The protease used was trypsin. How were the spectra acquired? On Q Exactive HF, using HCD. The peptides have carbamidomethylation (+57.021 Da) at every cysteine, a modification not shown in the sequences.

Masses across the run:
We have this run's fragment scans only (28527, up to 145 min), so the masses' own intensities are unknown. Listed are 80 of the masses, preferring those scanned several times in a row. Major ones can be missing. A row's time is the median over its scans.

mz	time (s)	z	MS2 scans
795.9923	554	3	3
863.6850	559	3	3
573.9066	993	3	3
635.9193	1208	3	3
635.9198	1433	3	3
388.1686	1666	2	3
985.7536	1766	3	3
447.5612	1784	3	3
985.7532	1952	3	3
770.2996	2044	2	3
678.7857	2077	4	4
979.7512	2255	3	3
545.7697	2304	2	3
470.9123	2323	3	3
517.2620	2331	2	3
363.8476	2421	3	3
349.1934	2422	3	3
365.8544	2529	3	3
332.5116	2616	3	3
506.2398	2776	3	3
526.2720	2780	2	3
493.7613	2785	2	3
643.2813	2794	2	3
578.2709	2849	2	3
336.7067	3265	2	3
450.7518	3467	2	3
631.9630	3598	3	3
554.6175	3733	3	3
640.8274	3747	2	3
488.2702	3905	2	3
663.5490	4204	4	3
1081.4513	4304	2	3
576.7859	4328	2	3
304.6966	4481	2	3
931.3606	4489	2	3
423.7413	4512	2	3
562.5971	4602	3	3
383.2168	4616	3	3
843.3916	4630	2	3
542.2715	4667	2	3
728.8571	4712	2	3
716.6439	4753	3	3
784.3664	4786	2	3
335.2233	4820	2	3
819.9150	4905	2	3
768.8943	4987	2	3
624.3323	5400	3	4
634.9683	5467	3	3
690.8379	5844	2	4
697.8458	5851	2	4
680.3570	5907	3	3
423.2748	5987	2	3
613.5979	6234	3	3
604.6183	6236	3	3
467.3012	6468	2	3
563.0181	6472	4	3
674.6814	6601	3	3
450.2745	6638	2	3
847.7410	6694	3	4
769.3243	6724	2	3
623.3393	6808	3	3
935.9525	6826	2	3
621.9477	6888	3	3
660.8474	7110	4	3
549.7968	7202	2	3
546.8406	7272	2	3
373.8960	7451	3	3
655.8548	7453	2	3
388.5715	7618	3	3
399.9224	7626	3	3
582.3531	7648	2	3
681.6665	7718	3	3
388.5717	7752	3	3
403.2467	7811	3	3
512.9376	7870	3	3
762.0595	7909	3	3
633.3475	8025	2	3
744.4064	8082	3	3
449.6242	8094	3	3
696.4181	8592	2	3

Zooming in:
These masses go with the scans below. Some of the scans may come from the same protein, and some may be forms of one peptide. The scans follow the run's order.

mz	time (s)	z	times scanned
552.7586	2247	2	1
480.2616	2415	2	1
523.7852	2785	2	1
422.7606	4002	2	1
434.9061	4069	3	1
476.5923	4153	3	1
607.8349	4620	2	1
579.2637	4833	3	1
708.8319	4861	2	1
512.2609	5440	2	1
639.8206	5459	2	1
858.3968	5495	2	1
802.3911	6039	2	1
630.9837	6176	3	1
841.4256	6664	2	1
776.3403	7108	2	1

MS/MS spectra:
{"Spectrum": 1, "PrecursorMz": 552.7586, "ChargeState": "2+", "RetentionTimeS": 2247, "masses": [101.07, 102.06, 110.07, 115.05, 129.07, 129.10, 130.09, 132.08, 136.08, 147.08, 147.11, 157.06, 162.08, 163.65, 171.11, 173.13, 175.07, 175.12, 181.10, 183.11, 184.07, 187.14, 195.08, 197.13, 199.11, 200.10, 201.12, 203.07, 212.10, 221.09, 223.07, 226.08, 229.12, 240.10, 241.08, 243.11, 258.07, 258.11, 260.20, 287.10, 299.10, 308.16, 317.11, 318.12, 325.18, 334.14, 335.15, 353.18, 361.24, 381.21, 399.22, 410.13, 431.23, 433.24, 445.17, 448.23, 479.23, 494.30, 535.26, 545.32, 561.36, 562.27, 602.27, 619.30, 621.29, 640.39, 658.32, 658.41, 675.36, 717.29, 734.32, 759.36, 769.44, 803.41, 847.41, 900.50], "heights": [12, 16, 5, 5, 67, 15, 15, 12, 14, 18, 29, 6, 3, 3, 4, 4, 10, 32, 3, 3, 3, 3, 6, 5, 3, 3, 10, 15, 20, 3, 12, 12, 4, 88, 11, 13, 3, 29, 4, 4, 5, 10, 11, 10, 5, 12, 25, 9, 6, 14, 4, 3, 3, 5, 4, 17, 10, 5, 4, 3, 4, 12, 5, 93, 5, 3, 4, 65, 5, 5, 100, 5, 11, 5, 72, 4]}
Peaks accounted for:
m/z 175.12: y1 +R
m/z 335.15: y2 +C
m/z 448.23: y3 +L
m/z 562.27: y4 +N
m/z 619.30: y5 +G
m/z 734.32: y6 +D
m/z 847.41: y7 +L
m/z 258.11: b2 +EQ
m/z 318.12: y2-NH3
m/z 602.27: y5-NH3
m/z 717.29: y6-NH3
m/z 479.23: y8-H2O(2+)
m/z 240.10: b2-H2O
m/z 241.08: b2-NH3
m/z 353.18: b3-H2O
m/z 102.06: a1
m/z 201.12: internal-LD-CO
m/z 229.12: internal-LD
m/z 287.10: internal-DGN
m/z 101.07: Imm-Q
Candidates:
  EQLDGNLCR (very strong, 99%)

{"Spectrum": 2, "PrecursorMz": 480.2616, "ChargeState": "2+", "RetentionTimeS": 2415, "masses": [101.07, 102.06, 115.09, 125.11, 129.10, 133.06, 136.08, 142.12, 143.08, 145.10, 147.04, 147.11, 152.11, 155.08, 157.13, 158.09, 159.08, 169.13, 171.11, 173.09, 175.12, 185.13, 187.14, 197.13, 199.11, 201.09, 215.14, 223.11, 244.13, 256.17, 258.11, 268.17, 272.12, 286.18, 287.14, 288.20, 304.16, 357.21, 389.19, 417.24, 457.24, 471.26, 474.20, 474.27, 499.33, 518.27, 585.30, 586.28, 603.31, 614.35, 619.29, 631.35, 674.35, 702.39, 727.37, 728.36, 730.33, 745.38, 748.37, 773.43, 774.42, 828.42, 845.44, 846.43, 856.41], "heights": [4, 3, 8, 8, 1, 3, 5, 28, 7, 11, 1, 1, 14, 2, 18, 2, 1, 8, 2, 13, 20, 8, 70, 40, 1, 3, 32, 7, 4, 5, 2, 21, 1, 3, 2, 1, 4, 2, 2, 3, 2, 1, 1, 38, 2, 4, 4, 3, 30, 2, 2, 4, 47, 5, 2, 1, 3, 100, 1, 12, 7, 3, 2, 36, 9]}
Peaks accounted for:
m/z 175.12: y1 +R
m/z 304.16: y2 +E
m/z 417.24: y3 +L
m/z 474.27: y4 +G
m/z 603.31: y5 +E
m/z 674.35: y6 +A
m/z 745.38: y7 +A
m/z 846.43: y8 +T
m/z 215.14: b2 +LT
m/z 286.18: b3 +A
m/z 357.21: b4 +A
m/z 158.09: y1-NH3
m/z 287.14: y2-NH3
m/z 457.24: y4-NH3
m/z 585.30: y5-H2O
m/z 586.28: y5-NH3
m/z 727.37: y7-H2O
m/z 728.36: y7-NH3
m/z 828.42: y8-H2O
m/z 197.13: b2-H2O
m/z 268.17: b3-H2O
m/z 187.14: a2
m/z 471.26: precursor-H2O(2+)
m/z 115.09: internal-AA-CO
m/z 143.08: internal-AA
m/z 145.10: internal-TA-CO
m/z 155.08: internal-TA-H2O
m/z 171.11: internal-GL
m/z 173.09: internal-TA
m/z 201.09: internal-AE
m/z 244.13: internal-TAA
m/z 258.11: internal-AEG
m/z 272.12: internal-AAE
m/z 102.06: Imm-E
Candidates:
  LTAAEGLER (very strong, 99%)

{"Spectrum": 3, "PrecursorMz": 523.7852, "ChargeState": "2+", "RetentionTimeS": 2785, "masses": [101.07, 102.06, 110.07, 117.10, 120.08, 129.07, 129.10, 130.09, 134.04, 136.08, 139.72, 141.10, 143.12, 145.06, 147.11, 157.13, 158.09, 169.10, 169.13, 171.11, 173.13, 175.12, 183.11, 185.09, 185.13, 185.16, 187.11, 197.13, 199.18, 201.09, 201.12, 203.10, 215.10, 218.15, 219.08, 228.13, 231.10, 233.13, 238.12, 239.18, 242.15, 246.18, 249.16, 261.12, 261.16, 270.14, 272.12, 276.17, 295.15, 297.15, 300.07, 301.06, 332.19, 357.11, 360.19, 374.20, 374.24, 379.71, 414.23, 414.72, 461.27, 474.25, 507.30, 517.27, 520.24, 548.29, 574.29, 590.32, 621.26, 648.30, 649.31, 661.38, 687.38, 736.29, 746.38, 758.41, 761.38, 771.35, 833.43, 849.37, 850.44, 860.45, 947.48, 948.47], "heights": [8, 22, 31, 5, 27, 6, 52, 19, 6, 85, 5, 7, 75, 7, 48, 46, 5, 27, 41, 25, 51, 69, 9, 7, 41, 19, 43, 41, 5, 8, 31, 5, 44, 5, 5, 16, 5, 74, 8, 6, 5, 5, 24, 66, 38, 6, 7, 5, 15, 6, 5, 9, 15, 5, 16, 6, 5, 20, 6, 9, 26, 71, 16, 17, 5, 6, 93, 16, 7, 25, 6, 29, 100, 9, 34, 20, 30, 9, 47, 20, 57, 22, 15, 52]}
Peaks accounted for:
m/z 147.11: y1 +K
m/z 218.15: y2 +A
m/z 332.19: y3 +N
m/z 517.27: y5 +GQ
m/z 574.29: y6 +G
m/z 687.38: y7 +L
m/z 850.44: y8 +Y
m/z 947.48: y9 +P
m/z 474.25: y9(2+)
m/z 197.13: b2 +VP
m/z 360.19: b3 +Y
m/z 129.10: y1-H2O
m/z 130.09: y1-NH3
m/z 201.12: y2-NH3
m/z 169.13: a2
m/z 228.13: internal-LGG
m/z 374.20: internal-PYL
m/z 101.07: Imm-Q
m/z 136.08: Imm-Y
Candidates:
  VPYLGGQNAK (very strong, 99%)

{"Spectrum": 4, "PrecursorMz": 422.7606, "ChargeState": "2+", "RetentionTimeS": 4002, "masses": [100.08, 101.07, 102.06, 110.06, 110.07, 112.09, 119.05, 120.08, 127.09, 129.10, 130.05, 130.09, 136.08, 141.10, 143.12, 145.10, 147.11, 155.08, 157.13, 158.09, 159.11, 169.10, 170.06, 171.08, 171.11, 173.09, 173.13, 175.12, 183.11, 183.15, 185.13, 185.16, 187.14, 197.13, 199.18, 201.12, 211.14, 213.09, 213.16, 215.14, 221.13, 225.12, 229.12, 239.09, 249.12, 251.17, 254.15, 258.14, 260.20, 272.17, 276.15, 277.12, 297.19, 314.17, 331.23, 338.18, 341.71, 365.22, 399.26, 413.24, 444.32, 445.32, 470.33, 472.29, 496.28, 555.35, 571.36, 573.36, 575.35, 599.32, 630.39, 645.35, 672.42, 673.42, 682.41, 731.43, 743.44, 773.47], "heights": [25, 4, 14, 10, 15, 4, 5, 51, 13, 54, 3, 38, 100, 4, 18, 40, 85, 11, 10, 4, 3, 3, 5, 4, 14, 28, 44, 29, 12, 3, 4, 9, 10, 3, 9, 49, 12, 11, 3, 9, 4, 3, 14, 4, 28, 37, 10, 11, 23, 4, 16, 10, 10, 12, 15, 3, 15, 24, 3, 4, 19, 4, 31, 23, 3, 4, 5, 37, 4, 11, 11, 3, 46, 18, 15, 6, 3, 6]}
Peaks accounted for:
m/z 147.11: y1 +K
m/z 260.20: y2 +L
m/z 331.23: y3 +A
m/z 444.32: y4 +L
m/z 573.36: y5 +E
m/z 672.42: y6 +V
m/z 173.09: b2 +AT
m/z 129.10: y1-H2O
m/z 130.09: y1-NH3
m/z 555.35: y5-H2O
m/z 155.08: b2-H2O
m/z 254.15: b3-H2O
m/z 496.28: b5-H2O
m/z 145.10: a2
m/z 314.17: internal-ELA
m/z 413.24: internal-VELA
m/z 102.06: Imm-E
Candidates:
  ATVELALK (very strong, 99%)

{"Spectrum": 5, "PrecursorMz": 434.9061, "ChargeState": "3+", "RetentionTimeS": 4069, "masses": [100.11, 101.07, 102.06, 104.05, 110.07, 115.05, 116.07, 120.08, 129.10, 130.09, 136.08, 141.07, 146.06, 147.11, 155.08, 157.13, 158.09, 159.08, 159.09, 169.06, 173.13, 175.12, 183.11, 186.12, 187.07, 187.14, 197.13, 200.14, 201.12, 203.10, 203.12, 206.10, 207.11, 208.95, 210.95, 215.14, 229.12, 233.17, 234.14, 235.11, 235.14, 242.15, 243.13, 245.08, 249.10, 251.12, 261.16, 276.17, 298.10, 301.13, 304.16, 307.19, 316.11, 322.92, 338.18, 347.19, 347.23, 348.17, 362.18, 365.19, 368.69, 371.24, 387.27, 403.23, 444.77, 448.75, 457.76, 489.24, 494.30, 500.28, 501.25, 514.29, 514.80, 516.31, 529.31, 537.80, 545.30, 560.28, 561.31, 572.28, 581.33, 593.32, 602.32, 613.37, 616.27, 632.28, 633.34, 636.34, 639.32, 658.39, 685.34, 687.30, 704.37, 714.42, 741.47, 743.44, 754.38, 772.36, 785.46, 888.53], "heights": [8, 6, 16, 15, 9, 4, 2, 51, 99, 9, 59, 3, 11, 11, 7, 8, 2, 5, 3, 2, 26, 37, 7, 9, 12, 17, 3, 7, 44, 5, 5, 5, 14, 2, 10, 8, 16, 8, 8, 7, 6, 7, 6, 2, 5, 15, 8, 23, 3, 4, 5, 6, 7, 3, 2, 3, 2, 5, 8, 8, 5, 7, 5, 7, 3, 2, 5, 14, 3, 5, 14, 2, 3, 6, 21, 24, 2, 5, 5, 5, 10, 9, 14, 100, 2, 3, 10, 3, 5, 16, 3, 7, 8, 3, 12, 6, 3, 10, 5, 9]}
Peaks accounted for: no assignments
Candidates: no reliable match

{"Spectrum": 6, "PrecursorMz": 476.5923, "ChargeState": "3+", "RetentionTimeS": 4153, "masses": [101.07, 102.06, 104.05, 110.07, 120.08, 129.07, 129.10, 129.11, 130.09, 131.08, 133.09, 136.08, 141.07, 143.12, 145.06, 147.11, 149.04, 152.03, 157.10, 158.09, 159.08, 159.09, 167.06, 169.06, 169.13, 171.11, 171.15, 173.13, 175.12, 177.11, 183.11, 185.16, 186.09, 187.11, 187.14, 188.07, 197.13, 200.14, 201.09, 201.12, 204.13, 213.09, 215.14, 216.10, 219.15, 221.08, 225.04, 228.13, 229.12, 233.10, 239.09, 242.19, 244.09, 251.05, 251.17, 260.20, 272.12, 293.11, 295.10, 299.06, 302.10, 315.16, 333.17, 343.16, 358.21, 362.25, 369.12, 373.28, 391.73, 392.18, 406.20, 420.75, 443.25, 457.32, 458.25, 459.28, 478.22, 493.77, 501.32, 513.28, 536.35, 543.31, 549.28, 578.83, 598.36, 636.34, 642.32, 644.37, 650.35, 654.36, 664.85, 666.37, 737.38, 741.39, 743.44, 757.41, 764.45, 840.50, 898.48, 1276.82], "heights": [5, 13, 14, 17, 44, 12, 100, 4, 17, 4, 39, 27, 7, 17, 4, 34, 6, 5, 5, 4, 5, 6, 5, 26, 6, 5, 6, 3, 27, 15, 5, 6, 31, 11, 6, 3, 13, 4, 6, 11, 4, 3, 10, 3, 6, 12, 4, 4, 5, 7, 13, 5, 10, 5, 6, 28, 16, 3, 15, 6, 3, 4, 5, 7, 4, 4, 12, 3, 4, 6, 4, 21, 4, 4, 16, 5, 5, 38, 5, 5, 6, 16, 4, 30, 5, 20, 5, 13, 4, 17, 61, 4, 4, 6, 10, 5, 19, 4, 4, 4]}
Peaks accounted for:
m/z 175.12: y1 +R
m/z 501.32: y4 +AVR
m/z 251.17: y4(2+)
m/z 358.21: y6(2+) +VD
m/z 493.77: y9(2+) +GAE(me)
m/z 543.31: y10(2+) +V
m/z 578.83: y11(2+) +A
m/z 636.34: y12(2+) +D
m/z 664.85: y13(2+) +G
m/z 157.10: b2 +VG
m/z 272.12: b3 +D
m/z 343.16: b4 +A
m/z 158.09: y1-NH3
m/z 129.10: a2
m/z 315.16: a4
m/z 228.13: internal-AVG
m/z 244.09: internal-GDA
Candidates:
  VGDAVGAE(me)VDAVRR (weak, 50%)
  VGDAVGAEVD(me)AVRR (very weak, 25%)
  another sequence or form (very weak, 25%)
These differ only in where the modification sits.

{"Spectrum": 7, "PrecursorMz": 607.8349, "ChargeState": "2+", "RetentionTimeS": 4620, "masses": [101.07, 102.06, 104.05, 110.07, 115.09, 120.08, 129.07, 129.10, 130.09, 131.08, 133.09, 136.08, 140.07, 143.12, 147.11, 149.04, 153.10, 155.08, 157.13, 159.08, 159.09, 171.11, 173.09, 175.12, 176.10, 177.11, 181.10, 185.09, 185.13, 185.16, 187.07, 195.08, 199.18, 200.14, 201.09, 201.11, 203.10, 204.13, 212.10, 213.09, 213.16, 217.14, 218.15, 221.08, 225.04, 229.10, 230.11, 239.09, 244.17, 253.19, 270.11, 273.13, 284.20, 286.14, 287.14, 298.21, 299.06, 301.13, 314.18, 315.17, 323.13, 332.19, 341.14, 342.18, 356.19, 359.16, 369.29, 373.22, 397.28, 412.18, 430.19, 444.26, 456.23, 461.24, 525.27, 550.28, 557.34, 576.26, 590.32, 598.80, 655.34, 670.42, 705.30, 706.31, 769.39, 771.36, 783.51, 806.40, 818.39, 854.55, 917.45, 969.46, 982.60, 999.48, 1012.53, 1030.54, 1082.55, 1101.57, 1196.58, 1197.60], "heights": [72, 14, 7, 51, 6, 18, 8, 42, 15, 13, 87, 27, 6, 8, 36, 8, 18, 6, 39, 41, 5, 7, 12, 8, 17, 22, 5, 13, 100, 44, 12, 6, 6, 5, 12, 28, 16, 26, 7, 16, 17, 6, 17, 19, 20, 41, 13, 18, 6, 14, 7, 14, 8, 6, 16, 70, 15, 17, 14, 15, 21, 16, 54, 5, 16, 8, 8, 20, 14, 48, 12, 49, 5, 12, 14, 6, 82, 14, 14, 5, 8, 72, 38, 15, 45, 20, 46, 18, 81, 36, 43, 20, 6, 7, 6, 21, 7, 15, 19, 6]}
Peaks accounted for:
m/z 147.11: y1 +K
m/z 204.13: y2 +G
m/z 332.19: y3 +Q
m/z 461.24: y4 +E
m/z 576.26: y5 +D
m/z 705.30: y6 +E
m/z 818.39: y7 +I
m/z 917.45: y8 +V
m/z 1030.54: y9 +L
m/z 1101.57: y10 +A
m/z 185.13: b2 +IA
m/z 298.21: b3 +L
m/z 397.28: b4 +V
m/z 129.10: y1-H2O
m/z 130.09: y1-NH3
m/z 314.18: y3-H2O
m/z 315.17: y3-NH3
m/z 1012.53: y9-H2O
m/z 157.13: a2
m/z 369.29: a4
m/z 284.20: internal-ALV
m/z 101.07: Imm-Q
m/z 102.06: Imm-E
Candidates:
  IALVIEDEQGK (very strong, 99%)

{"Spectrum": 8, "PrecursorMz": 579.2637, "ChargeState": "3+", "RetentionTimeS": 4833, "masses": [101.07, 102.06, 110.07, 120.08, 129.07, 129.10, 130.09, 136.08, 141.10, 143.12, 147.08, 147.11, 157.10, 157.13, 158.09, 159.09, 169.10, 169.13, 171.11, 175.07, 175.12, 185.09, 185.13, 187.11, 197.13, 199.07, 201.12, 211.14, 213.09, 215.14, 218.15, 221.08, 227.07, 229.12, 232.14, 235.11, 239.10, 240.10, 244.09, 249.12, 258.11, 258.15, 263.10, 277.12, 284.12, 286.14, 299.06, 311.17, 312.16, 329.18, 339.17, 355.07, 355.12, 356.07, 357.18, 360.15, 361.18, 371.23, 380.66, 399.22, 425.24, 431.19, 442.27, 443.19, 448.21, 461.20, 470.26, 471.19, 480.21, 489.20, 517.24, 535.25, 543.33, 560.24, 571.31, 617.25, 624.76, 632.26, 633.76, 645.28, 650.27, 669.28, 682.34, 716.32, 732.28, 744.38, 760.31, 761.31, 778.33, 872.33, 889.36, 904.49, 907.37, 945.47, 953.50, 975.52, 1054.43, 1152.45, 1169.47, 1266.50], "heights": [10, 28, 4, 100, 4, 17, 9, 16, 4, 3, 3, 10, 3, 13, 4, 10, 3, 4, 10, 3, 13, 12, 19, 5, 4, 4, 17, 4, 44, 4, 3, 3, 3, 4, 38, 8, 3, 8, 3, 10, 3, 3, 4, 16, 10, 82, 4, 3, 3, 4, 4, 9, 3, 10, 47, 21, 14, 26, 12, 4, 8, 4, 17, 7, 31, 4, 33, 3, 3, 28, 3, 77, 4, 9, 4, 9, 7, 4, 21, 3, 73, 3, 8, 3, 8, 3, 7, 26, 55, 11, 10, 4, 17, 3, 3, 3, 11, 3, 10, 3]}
Peaks accounted for:
m/z 175.12: y1 +R
m/z 232.14: y2 +G
m/z 361.18: y3 +E
m/z 448.21: y4 +S
m/z 535.25: y5 +S
m/z 650.27: y6 +D
m/z 778.33: y7 +Q
m/z 907.37: y8 +E
m/z 1054.43: y9 +F
m/z 1169.47: y10 +D
m/z 633.76: y11(2+) +P
m/z 669.28: y12(2+) +A
m/z 171.11: b2 +LG
m/z 286.14: b3 +D
m/z 399.22: b4 +I
m/z 470.26: b5 +A
m/z 682.34: b7 +PD
m/z 158.09: y1-NH3
m/z 431.19: y4-NH3
m/z 517.24: y5-H2O
m/z 632.26: y6-H2O
m/z 760.31: y7-H2O
m/z 761.31: y7-NH3
m/z 380.66: y7-H2O(2+)
m/z 889.36: y8-H2O
m/z 624.76: y11-H2O(2+)
m/z 143.12: a2
m/z 258.15: a3
m/z 371.23: a4
m/z 442.27: a5
m/z 141.10: internal-AP-CO
m/z 147.08: internal-SS-CO
m/z 157.13: internal-IA-CO
m/z 169.10: internal-AP
m/z 175.07: internal-SS
m/z 185.09: internal-PD-CO
m/z 185.13: internal-IA
m/z 201.12: internal-DI-CO
m/z 213.09: internal-PD
m/z 229.12: internal-DI
m/z 235.11: internal-DF-CO
m/z 240.10: internal-EQ-H2O
m/z 244.09: internal-QD
m/z 249.12: internal-FE-CO
m/z 258.11: internal-EQ
m/z 263.10: internal-DF
m/z 277.12: internal-FE
m/z 284.12: internal-APD
m/z 357.18: internal-GDIA
m/z 360.15: internal-PDF
m/z 617.25: internal-PDFEQ
m/z 732.28: internal-PDFEQD
m/z 101.07: Imm-Q
m/z 102.06: Imm-E
m/z 120.08: Imm-F
Candidates:
  LGDIAPDFEQDSSEGR (very strong, 99%)

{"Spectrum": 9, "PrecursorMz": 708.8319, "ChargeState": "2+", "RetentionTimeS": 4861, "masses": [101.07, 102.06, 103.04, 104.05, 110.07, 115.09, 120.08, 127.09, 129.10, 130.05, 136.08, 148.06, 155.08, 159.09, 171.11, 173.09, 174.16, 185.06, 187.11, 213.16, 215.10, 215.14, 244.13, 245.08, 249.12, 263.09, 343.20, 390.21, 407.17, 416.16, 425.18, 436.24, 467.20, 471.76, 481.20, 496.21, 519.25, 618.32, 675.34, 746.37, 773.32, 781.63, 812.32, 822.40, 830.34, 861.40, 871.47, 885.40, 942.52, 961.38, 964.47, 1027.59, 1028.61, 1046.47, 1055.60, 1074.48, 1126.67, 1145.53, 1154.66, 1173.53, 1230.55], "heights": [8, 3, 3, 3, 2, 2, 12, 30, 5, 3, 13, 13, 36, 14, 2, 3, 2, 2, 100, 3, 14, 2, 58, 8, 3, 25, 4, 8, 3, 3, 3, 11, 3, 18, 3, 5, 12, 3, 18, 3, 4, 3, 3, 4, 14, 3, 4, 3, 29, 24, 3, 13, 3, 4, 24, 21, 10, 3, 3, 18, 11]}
Peaks accounted for:
m/z 187.11: y2 +PA
m/z 244.13: y3 +G
m/z 343.20: y4 +V
m/z 425.18: b4
m/z 496.21: b5 +A
m/z 773.32: b8 +GGY
m/z 830.34: b9 +G
m/z 961.38: b10 +M
m/z 481.20: b10(2+)
m/z 1074.48: b11 +L
m/z 1173.53: b12 +V
m/z 1230.55: b13 +G
m/z 407.17: b4-H2O
m/z 812.32: b9-H2O
m/z 102.06: a1
m/z 1046.47: a11
m/z 1145.53: a12
m/z 127.09: internal-GP-CO
m/z 155.08: internal-GP
m/z 213.16: internal-LV
m/z 104.05: Imm-M
m/z 110.07: Imm-H
m/z 136.08: Imm-Y
Candidates:
  ETHGAGGYGMLVGPA (very strong, 99%)

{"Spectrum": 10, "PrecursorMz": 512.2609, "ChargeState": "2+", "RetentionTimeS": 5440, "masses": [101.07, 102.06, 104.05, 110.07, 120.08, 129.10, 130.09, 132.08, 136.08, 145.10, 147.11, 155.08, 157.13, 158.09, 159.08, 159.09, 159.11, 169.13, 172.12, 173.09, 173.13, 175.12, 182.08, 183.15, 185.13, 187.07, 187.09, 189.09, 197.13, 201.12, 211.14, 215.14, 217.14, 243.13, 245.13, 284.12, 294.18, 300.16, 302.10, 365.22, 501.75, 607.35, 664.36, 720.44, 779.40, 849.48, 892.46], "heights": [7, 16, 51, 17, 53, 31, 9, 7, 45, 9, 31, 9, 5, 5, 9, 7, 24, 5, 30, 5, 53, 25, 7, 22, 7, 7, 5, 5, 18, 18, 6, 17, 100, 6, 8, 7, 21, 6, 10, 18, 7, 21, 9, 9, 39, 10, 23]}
Peaks accounted for:
m/z 147.11: y1 +K
m/z 294.18: y2 +F
m/z 365.22: y3 +A
m/z 607.35: y5 +EL
m/z 664.36: y6 +G
m/z 779.40: y7 +D
m/z 892.46: y8 +L
m/z 245.13: b2 +ML
m/z 129.10: y1-H2O
m/z 130.09: y1-NH3
m/z 217.14: a2
m/z 157.13: internal-LA-CO
m/z 159.08: internal-GE-CO
m/z 185.13: internal-LA
m/z 187.07: internal-GE
m/z 215.14: internal-EL-CO
m/z 243.13: internal-EL
m/z 300.16: internal-GEL
m/z 302.10: internal-DGE
m/z 102.06: Imm-E
m/z 104.05: Imm-M
m/z 120.08: Imm-F
Candidates:
  MLDGELAFK (very strong, 99%)

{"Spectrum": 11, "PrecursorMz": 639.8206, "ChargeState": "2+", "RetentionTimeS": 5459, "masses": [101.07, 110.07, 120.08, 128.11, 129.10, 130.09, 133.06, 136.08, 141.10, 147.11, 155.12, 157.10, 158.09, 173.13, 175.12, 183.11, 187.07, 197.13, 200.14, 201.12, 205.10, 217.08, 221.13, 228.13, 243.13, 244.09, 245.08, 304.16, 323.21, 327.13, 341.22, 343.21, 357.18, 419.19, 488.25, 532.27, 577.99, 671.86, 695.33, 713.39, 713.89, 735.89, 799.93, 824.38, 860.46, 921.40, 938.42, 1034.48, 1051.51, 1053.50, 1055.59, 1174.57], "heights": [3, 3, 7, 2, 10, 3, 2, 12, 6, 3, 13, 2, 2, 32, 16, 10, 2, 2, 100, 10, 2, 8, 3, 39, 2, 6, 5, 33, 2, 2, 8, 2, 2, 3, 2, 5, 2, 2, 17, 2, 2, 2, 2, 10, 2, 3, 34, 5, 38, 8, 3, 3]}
Peaks accounted for:
m/z 175.12: y1 +R
m/z 304.16: y2 +E
m/z 419.19: y3 +D
m/z 532.27: y4 +I
m/z 695.33: y5 +Y
m/z 824.38: y6 +E
m/z 938.42: y7 +N
m/z 1051.51: y8 +I
m/z 228.13: b2 +NI
m/z 341.22: b3 +I
m/z 158.09: y1-NH3
m/z 921.40: y7-NH3
m/z 1034.48: y8-NH3
m/z 323.21: b3-H2O
m/z 200.14: a2
m/z 217.08: internal-DE-CO
m/z 244.09: internal-NE
m/z 245.08: internal-DE
m/z 357.18: internal-INE
m/z 136.08: Imm-Y
Candidates:
  NIINEYIDER (very strong, 99%)

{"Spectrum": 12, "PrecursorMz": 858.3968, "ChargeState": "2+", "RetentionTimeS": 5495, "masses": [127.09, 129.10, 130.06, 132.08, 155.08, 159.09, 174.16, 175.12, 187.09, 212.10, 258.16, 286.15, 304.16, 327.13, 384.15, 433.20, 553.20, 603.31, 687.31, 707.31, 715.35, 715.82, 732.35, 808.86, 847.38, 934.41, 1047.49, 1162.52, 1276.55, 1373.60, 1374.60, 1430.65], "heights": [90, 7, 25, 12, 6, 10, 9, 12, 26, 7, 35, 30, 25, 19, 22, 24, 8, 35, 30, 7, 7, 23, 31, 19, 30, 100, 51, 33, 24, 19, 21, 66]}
Peaks accounted for:
m/z 175.12: y1 +R
m/z 304.16: y2 +E
m/z 433.20: y3 +E
m/z 603.31: y5 +GI
m/z 732.35: y6 +E
m/z 847.38: y7 +D
m/z 934.41: y8 +S
m/z 1047.49: y9 +L
m/z 1162.52: y10 +D
m/z 1276.55: y11 +N
m/z 1373.60: y12 +P
m/z 687.31: y12(2+)
m/z 1430.65: y13 +G
m/z 715.82: y13(2+)
m/z 808.86: y14(2+) +W
m/z 286.15: b2 +VW
m/z 707.31: y13-NH3(2+)
m/z 258.16: a2
m/z 127.09: internal-GP-CO
m/z 155.08: internal-GP
m/z 212.10: internal-PN
m/z 327.13: internal-PND
m/z 384.15: internal-GPND
m/z 159.09: Imm-W
m/z 1374.60: y12 13C
Candidates:
  VWGPNDLSDEGIEER (very strong, 99%)

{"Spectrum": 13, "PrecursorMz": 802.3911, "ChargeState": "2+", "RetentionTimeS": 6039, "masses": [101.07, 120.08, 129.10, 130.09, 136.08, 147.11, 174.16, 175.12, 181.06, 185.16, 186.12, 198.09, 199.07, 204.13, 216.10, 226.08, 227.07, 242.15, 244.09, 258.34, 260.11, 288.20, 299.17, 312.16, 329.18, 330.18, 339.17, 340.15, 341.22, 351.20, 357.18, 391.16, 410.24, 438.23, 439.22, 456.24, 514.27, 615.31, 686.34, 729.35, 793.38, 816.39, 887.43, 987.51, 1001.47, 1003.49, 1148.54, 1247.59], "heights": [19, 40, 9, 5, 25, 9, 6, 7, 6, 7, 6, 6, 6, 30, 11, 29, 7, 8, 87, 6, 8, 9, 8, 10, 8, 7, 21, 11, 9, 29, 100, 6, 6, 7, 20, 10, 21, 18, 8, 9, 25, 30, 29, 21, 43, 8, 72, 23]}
Peaks accounted for:
m/z 147.11: y1 +K
m/z 204.13: y2 +G
m/z 351.20: y3 +F
m/z 514.27: y4 +Y
m/z 615.31: y5 +T
m/z 729.35: y6 +N
m/z 816.39: y7 +S
m/z 887.43: y8 +A
m/z 1001.47: y9 +N
m/z 1148.54: y10 +F
m/z 1247.59: y11 +V
m/z 244.09: b2 +QD
m/z 357.18: b3 +I
m/z 456.24: b4 +V
m/z 129.10: y1-H2O
m/z 130.09: y1-NH3
m/z 186.12: y2-H2O
m/z 226.08: b2-H2O
m/z 227.07: b2-NH3
m/z 339.17: b3-H2O
m/z 340.15: b3-NH3
m/z 438.23: b4-H2O
m/z 439.22: b4-NH3
m/z 101.07: a1
m/z 216.10: a2
m/z 329.18: a3
m/z 793.38: precursor-H2O(2+)
m/z 120.08: Imm-F
m/z 136.08: Imm-Y
Candidates:
  QDIVFNASNTYFGK (very strong, 99%)

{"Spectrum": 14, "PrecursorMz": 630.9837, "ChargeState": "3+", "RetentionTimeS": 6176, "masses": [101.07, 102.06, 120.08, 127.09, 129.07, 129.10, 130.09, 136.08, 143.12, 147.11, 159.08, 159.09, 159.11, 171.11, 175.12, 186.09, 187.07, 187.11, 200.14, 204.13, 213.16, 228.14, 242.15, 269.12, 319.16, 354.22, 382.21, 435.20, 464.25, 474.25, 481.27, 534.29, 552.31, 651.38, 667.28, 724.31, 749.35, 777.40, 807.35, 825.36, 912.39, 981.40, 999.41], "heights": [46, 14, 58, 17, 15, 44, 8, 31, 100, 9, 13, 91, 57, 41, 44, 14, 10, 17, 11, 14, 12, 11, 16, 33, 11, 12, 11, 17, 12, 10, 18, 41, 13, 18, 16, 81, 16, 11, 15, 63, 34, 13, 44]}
Peaks accounted for:
m/z 175.12: y1 +R
m/z 435.20: y3 +ME
m/z 667.28: y5 +TM
m/z 724.31: y6 +G
m/z 825.36: y7 +T
m/z 912.39: y8 +S
m/z 999.41: y9 +S
m/z 171.11: b2 +AV
m/z 228.14: b3 +G
m/z 552.31: b6 +PNL
m/z 651.38: b7 +V
m/z 807.35: y7-H2O
m/z 981.40: y9-H2O
m/z 143.12: a2
m/z 200.14: a3
m/z 213.16: internal-LV
m/z 242.15: internal-LQ
m/z 269.12: internal-GPN
m/z 382.21: internal-GPNL
m/z 101.07: Imm-Q
m/z 102.06: Imm-E
Candidates:
  AVGPNLVLQSSTGTMMER (very strong, 99%)

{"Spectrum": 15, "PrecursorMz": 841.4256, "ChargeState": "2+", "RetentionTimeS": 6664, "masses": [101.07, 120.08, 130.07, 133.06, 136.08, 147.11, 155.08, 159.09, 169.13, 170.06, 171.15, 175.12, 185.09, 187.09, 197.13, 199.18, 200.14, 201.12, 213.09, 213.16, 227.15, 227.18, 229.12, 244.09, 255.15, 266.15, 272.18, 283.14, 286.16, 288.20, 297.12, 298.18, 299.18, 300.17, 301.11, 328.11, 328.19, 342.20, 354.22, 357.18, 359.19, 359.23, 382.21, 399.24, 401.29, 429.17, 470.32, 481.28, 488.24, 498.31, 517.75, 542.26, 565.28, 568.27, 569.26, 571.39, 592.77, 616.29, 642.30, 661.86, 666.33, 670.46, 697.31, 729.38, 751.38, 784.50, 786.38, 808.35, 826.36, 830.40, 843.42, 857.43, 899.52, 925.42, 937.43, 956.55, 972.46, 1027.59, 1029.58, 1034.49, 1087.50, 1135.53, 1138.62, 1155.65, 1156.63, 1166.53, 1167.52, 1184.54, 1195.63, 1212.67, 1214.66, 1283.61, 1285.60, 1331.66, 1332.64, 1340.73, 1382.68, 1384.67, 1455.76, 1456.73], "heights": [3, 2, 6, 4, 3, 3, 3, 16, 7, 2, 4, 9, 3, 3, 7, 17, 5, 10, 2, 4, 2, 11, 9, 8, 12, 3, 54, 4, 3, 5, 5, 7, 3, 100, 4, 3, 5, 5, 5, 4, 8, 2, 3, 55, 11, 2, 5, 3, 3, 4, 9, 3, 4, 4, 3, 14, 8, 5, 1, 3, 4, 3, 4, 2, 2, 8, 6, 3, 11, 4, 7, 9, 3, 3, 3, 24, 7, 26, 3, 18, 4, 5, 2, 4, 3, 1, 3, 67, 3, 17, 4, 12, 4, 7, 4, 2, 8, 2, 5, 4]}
Peaks accounted for:
m/z 147.11: y1 +K
m/z 359.19: y3 +PD
m/z 488.24: y4 +E
m/z 616.29: y5 +Q
m/z 729.38: y6 +L
m/z 857.43: y8 +AG
m/z 972.46: y9 +D
m/z 1087.50: y10 +D
m/z 1184.54: y11 +P
m/z 592.77: y11(2+)
m/z 1283.61: y12 +V
m/z 642.30: y12(2+)
m/z 1382.68: y13 +V
m/z 300.17: b2 +WL
m/z 399.24: b3 +V
m/z 498.31: b4 +V
m/z 1166.53: y11-H2O
m/z 1167.52: y11-NH3
m/z 272.18: a2
m/z 470.32: a4
m/z 169.13: internal-VP-CO
m/z 185.09: internal-PD-CO
m/z 197.13: internal-VP
m/z 213.09: internal-PD
m/z 213.16: internal-LV
m/z 244.09: internal-DAG
m/z 328.11: internal-PDD
m/z 357.18: internal-DAGL
m/z 569.26: internal-PDDAGL
m/z 101.07: Imm-Q
m/z 159.09: Imm-W
Candidates:
  WLVVPDDAGLQEPDK (very strong, 99%)
Likely co-fragmented peptide: LLDQGQAGDNVGILLR (2+, m/z 841.46): y1 175.12, b2 227.18, y2 288.20, b3 342.20, y3 401.29, y5 571.39, y6 670.46, y7 784.50, y9 956.55, y10 1027.59, y11 1155.65, y12 1212.67, y13 1340.73, y14 1455.76

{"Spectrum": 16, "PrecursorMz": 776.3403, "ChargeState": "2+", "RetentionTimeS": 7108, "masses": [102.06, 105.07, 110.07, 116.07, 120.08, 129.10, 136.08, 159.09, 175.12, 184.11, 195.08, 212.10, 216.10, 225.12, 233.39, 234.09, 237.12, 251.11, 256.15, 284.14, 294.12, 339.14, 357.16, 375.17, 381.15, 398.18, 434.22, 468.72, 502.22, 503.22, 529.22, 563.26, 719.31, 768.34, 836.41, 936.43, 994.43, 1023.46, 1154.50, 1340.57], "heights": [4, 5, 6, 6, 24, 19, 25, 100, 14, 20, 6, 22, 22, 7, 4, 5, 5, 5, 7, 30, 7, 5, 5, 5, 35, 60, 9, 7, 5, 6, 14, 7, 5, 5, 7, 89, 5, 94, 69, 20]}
Peaks accounted for:
m/z 175.12: y1 +R
m/z 434.22: y3 +MQ
m/z 563.26: y4 +E
m/z 936.43: y7 +PFE
m/z 468.72: y7(2+)
m/z 1023.46: y8 +S
m/z 1154.50: y9 +M
m/z 1340.57: y10 +W
m/z 719.31: y11(2+) +P
m/z 212.10: b2 +NP
m/z 398.18: b3 +W
m/z 529.22: b4 +M
m/z 503.22: y8-H2O(2+)
m/z 195.08: b2-NH3
m/z 381.15: b3-NH3
m/z 184.11: a2
m/z 256.15: internal-PW-CO
m/z 284.14: internal-PW
m/z 102.06: Imm-E
m/z 120.08: Imm-F
m/z 159.09: Imm-W
Candidates:
  NPWMSPFEEMQR (very strong, 99%)

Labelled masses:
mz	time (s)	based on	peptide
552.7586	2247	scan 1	EQLDGNLCR
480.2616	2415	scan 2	LTAAEGLER
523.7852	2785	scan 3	VPYLGGQNAK
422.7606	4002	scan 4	ATVELALK
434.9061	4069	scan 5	unknown
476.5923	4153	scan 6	VGDAVGAE(me)VDAVRR (uncertain)
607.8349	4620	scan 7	IALVIEDEQGK
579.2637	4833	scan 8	LGDIAPDFEQDSSEGR
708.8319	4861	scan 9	ETHGAGGYGMLVGPA
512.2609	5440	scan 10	MLDGELAFK
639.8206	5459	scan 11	NIINEYIDER
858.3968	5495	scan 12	VWGPNDLSDEGIEER
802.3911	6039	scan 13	QDIVFNASNTYFGK
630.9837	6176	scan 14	AVGPNLVLQSSTGTMMER
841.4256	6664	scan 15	WLVVPDDAGLQEPDK
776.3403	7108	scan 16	NPWMSPFEEMQR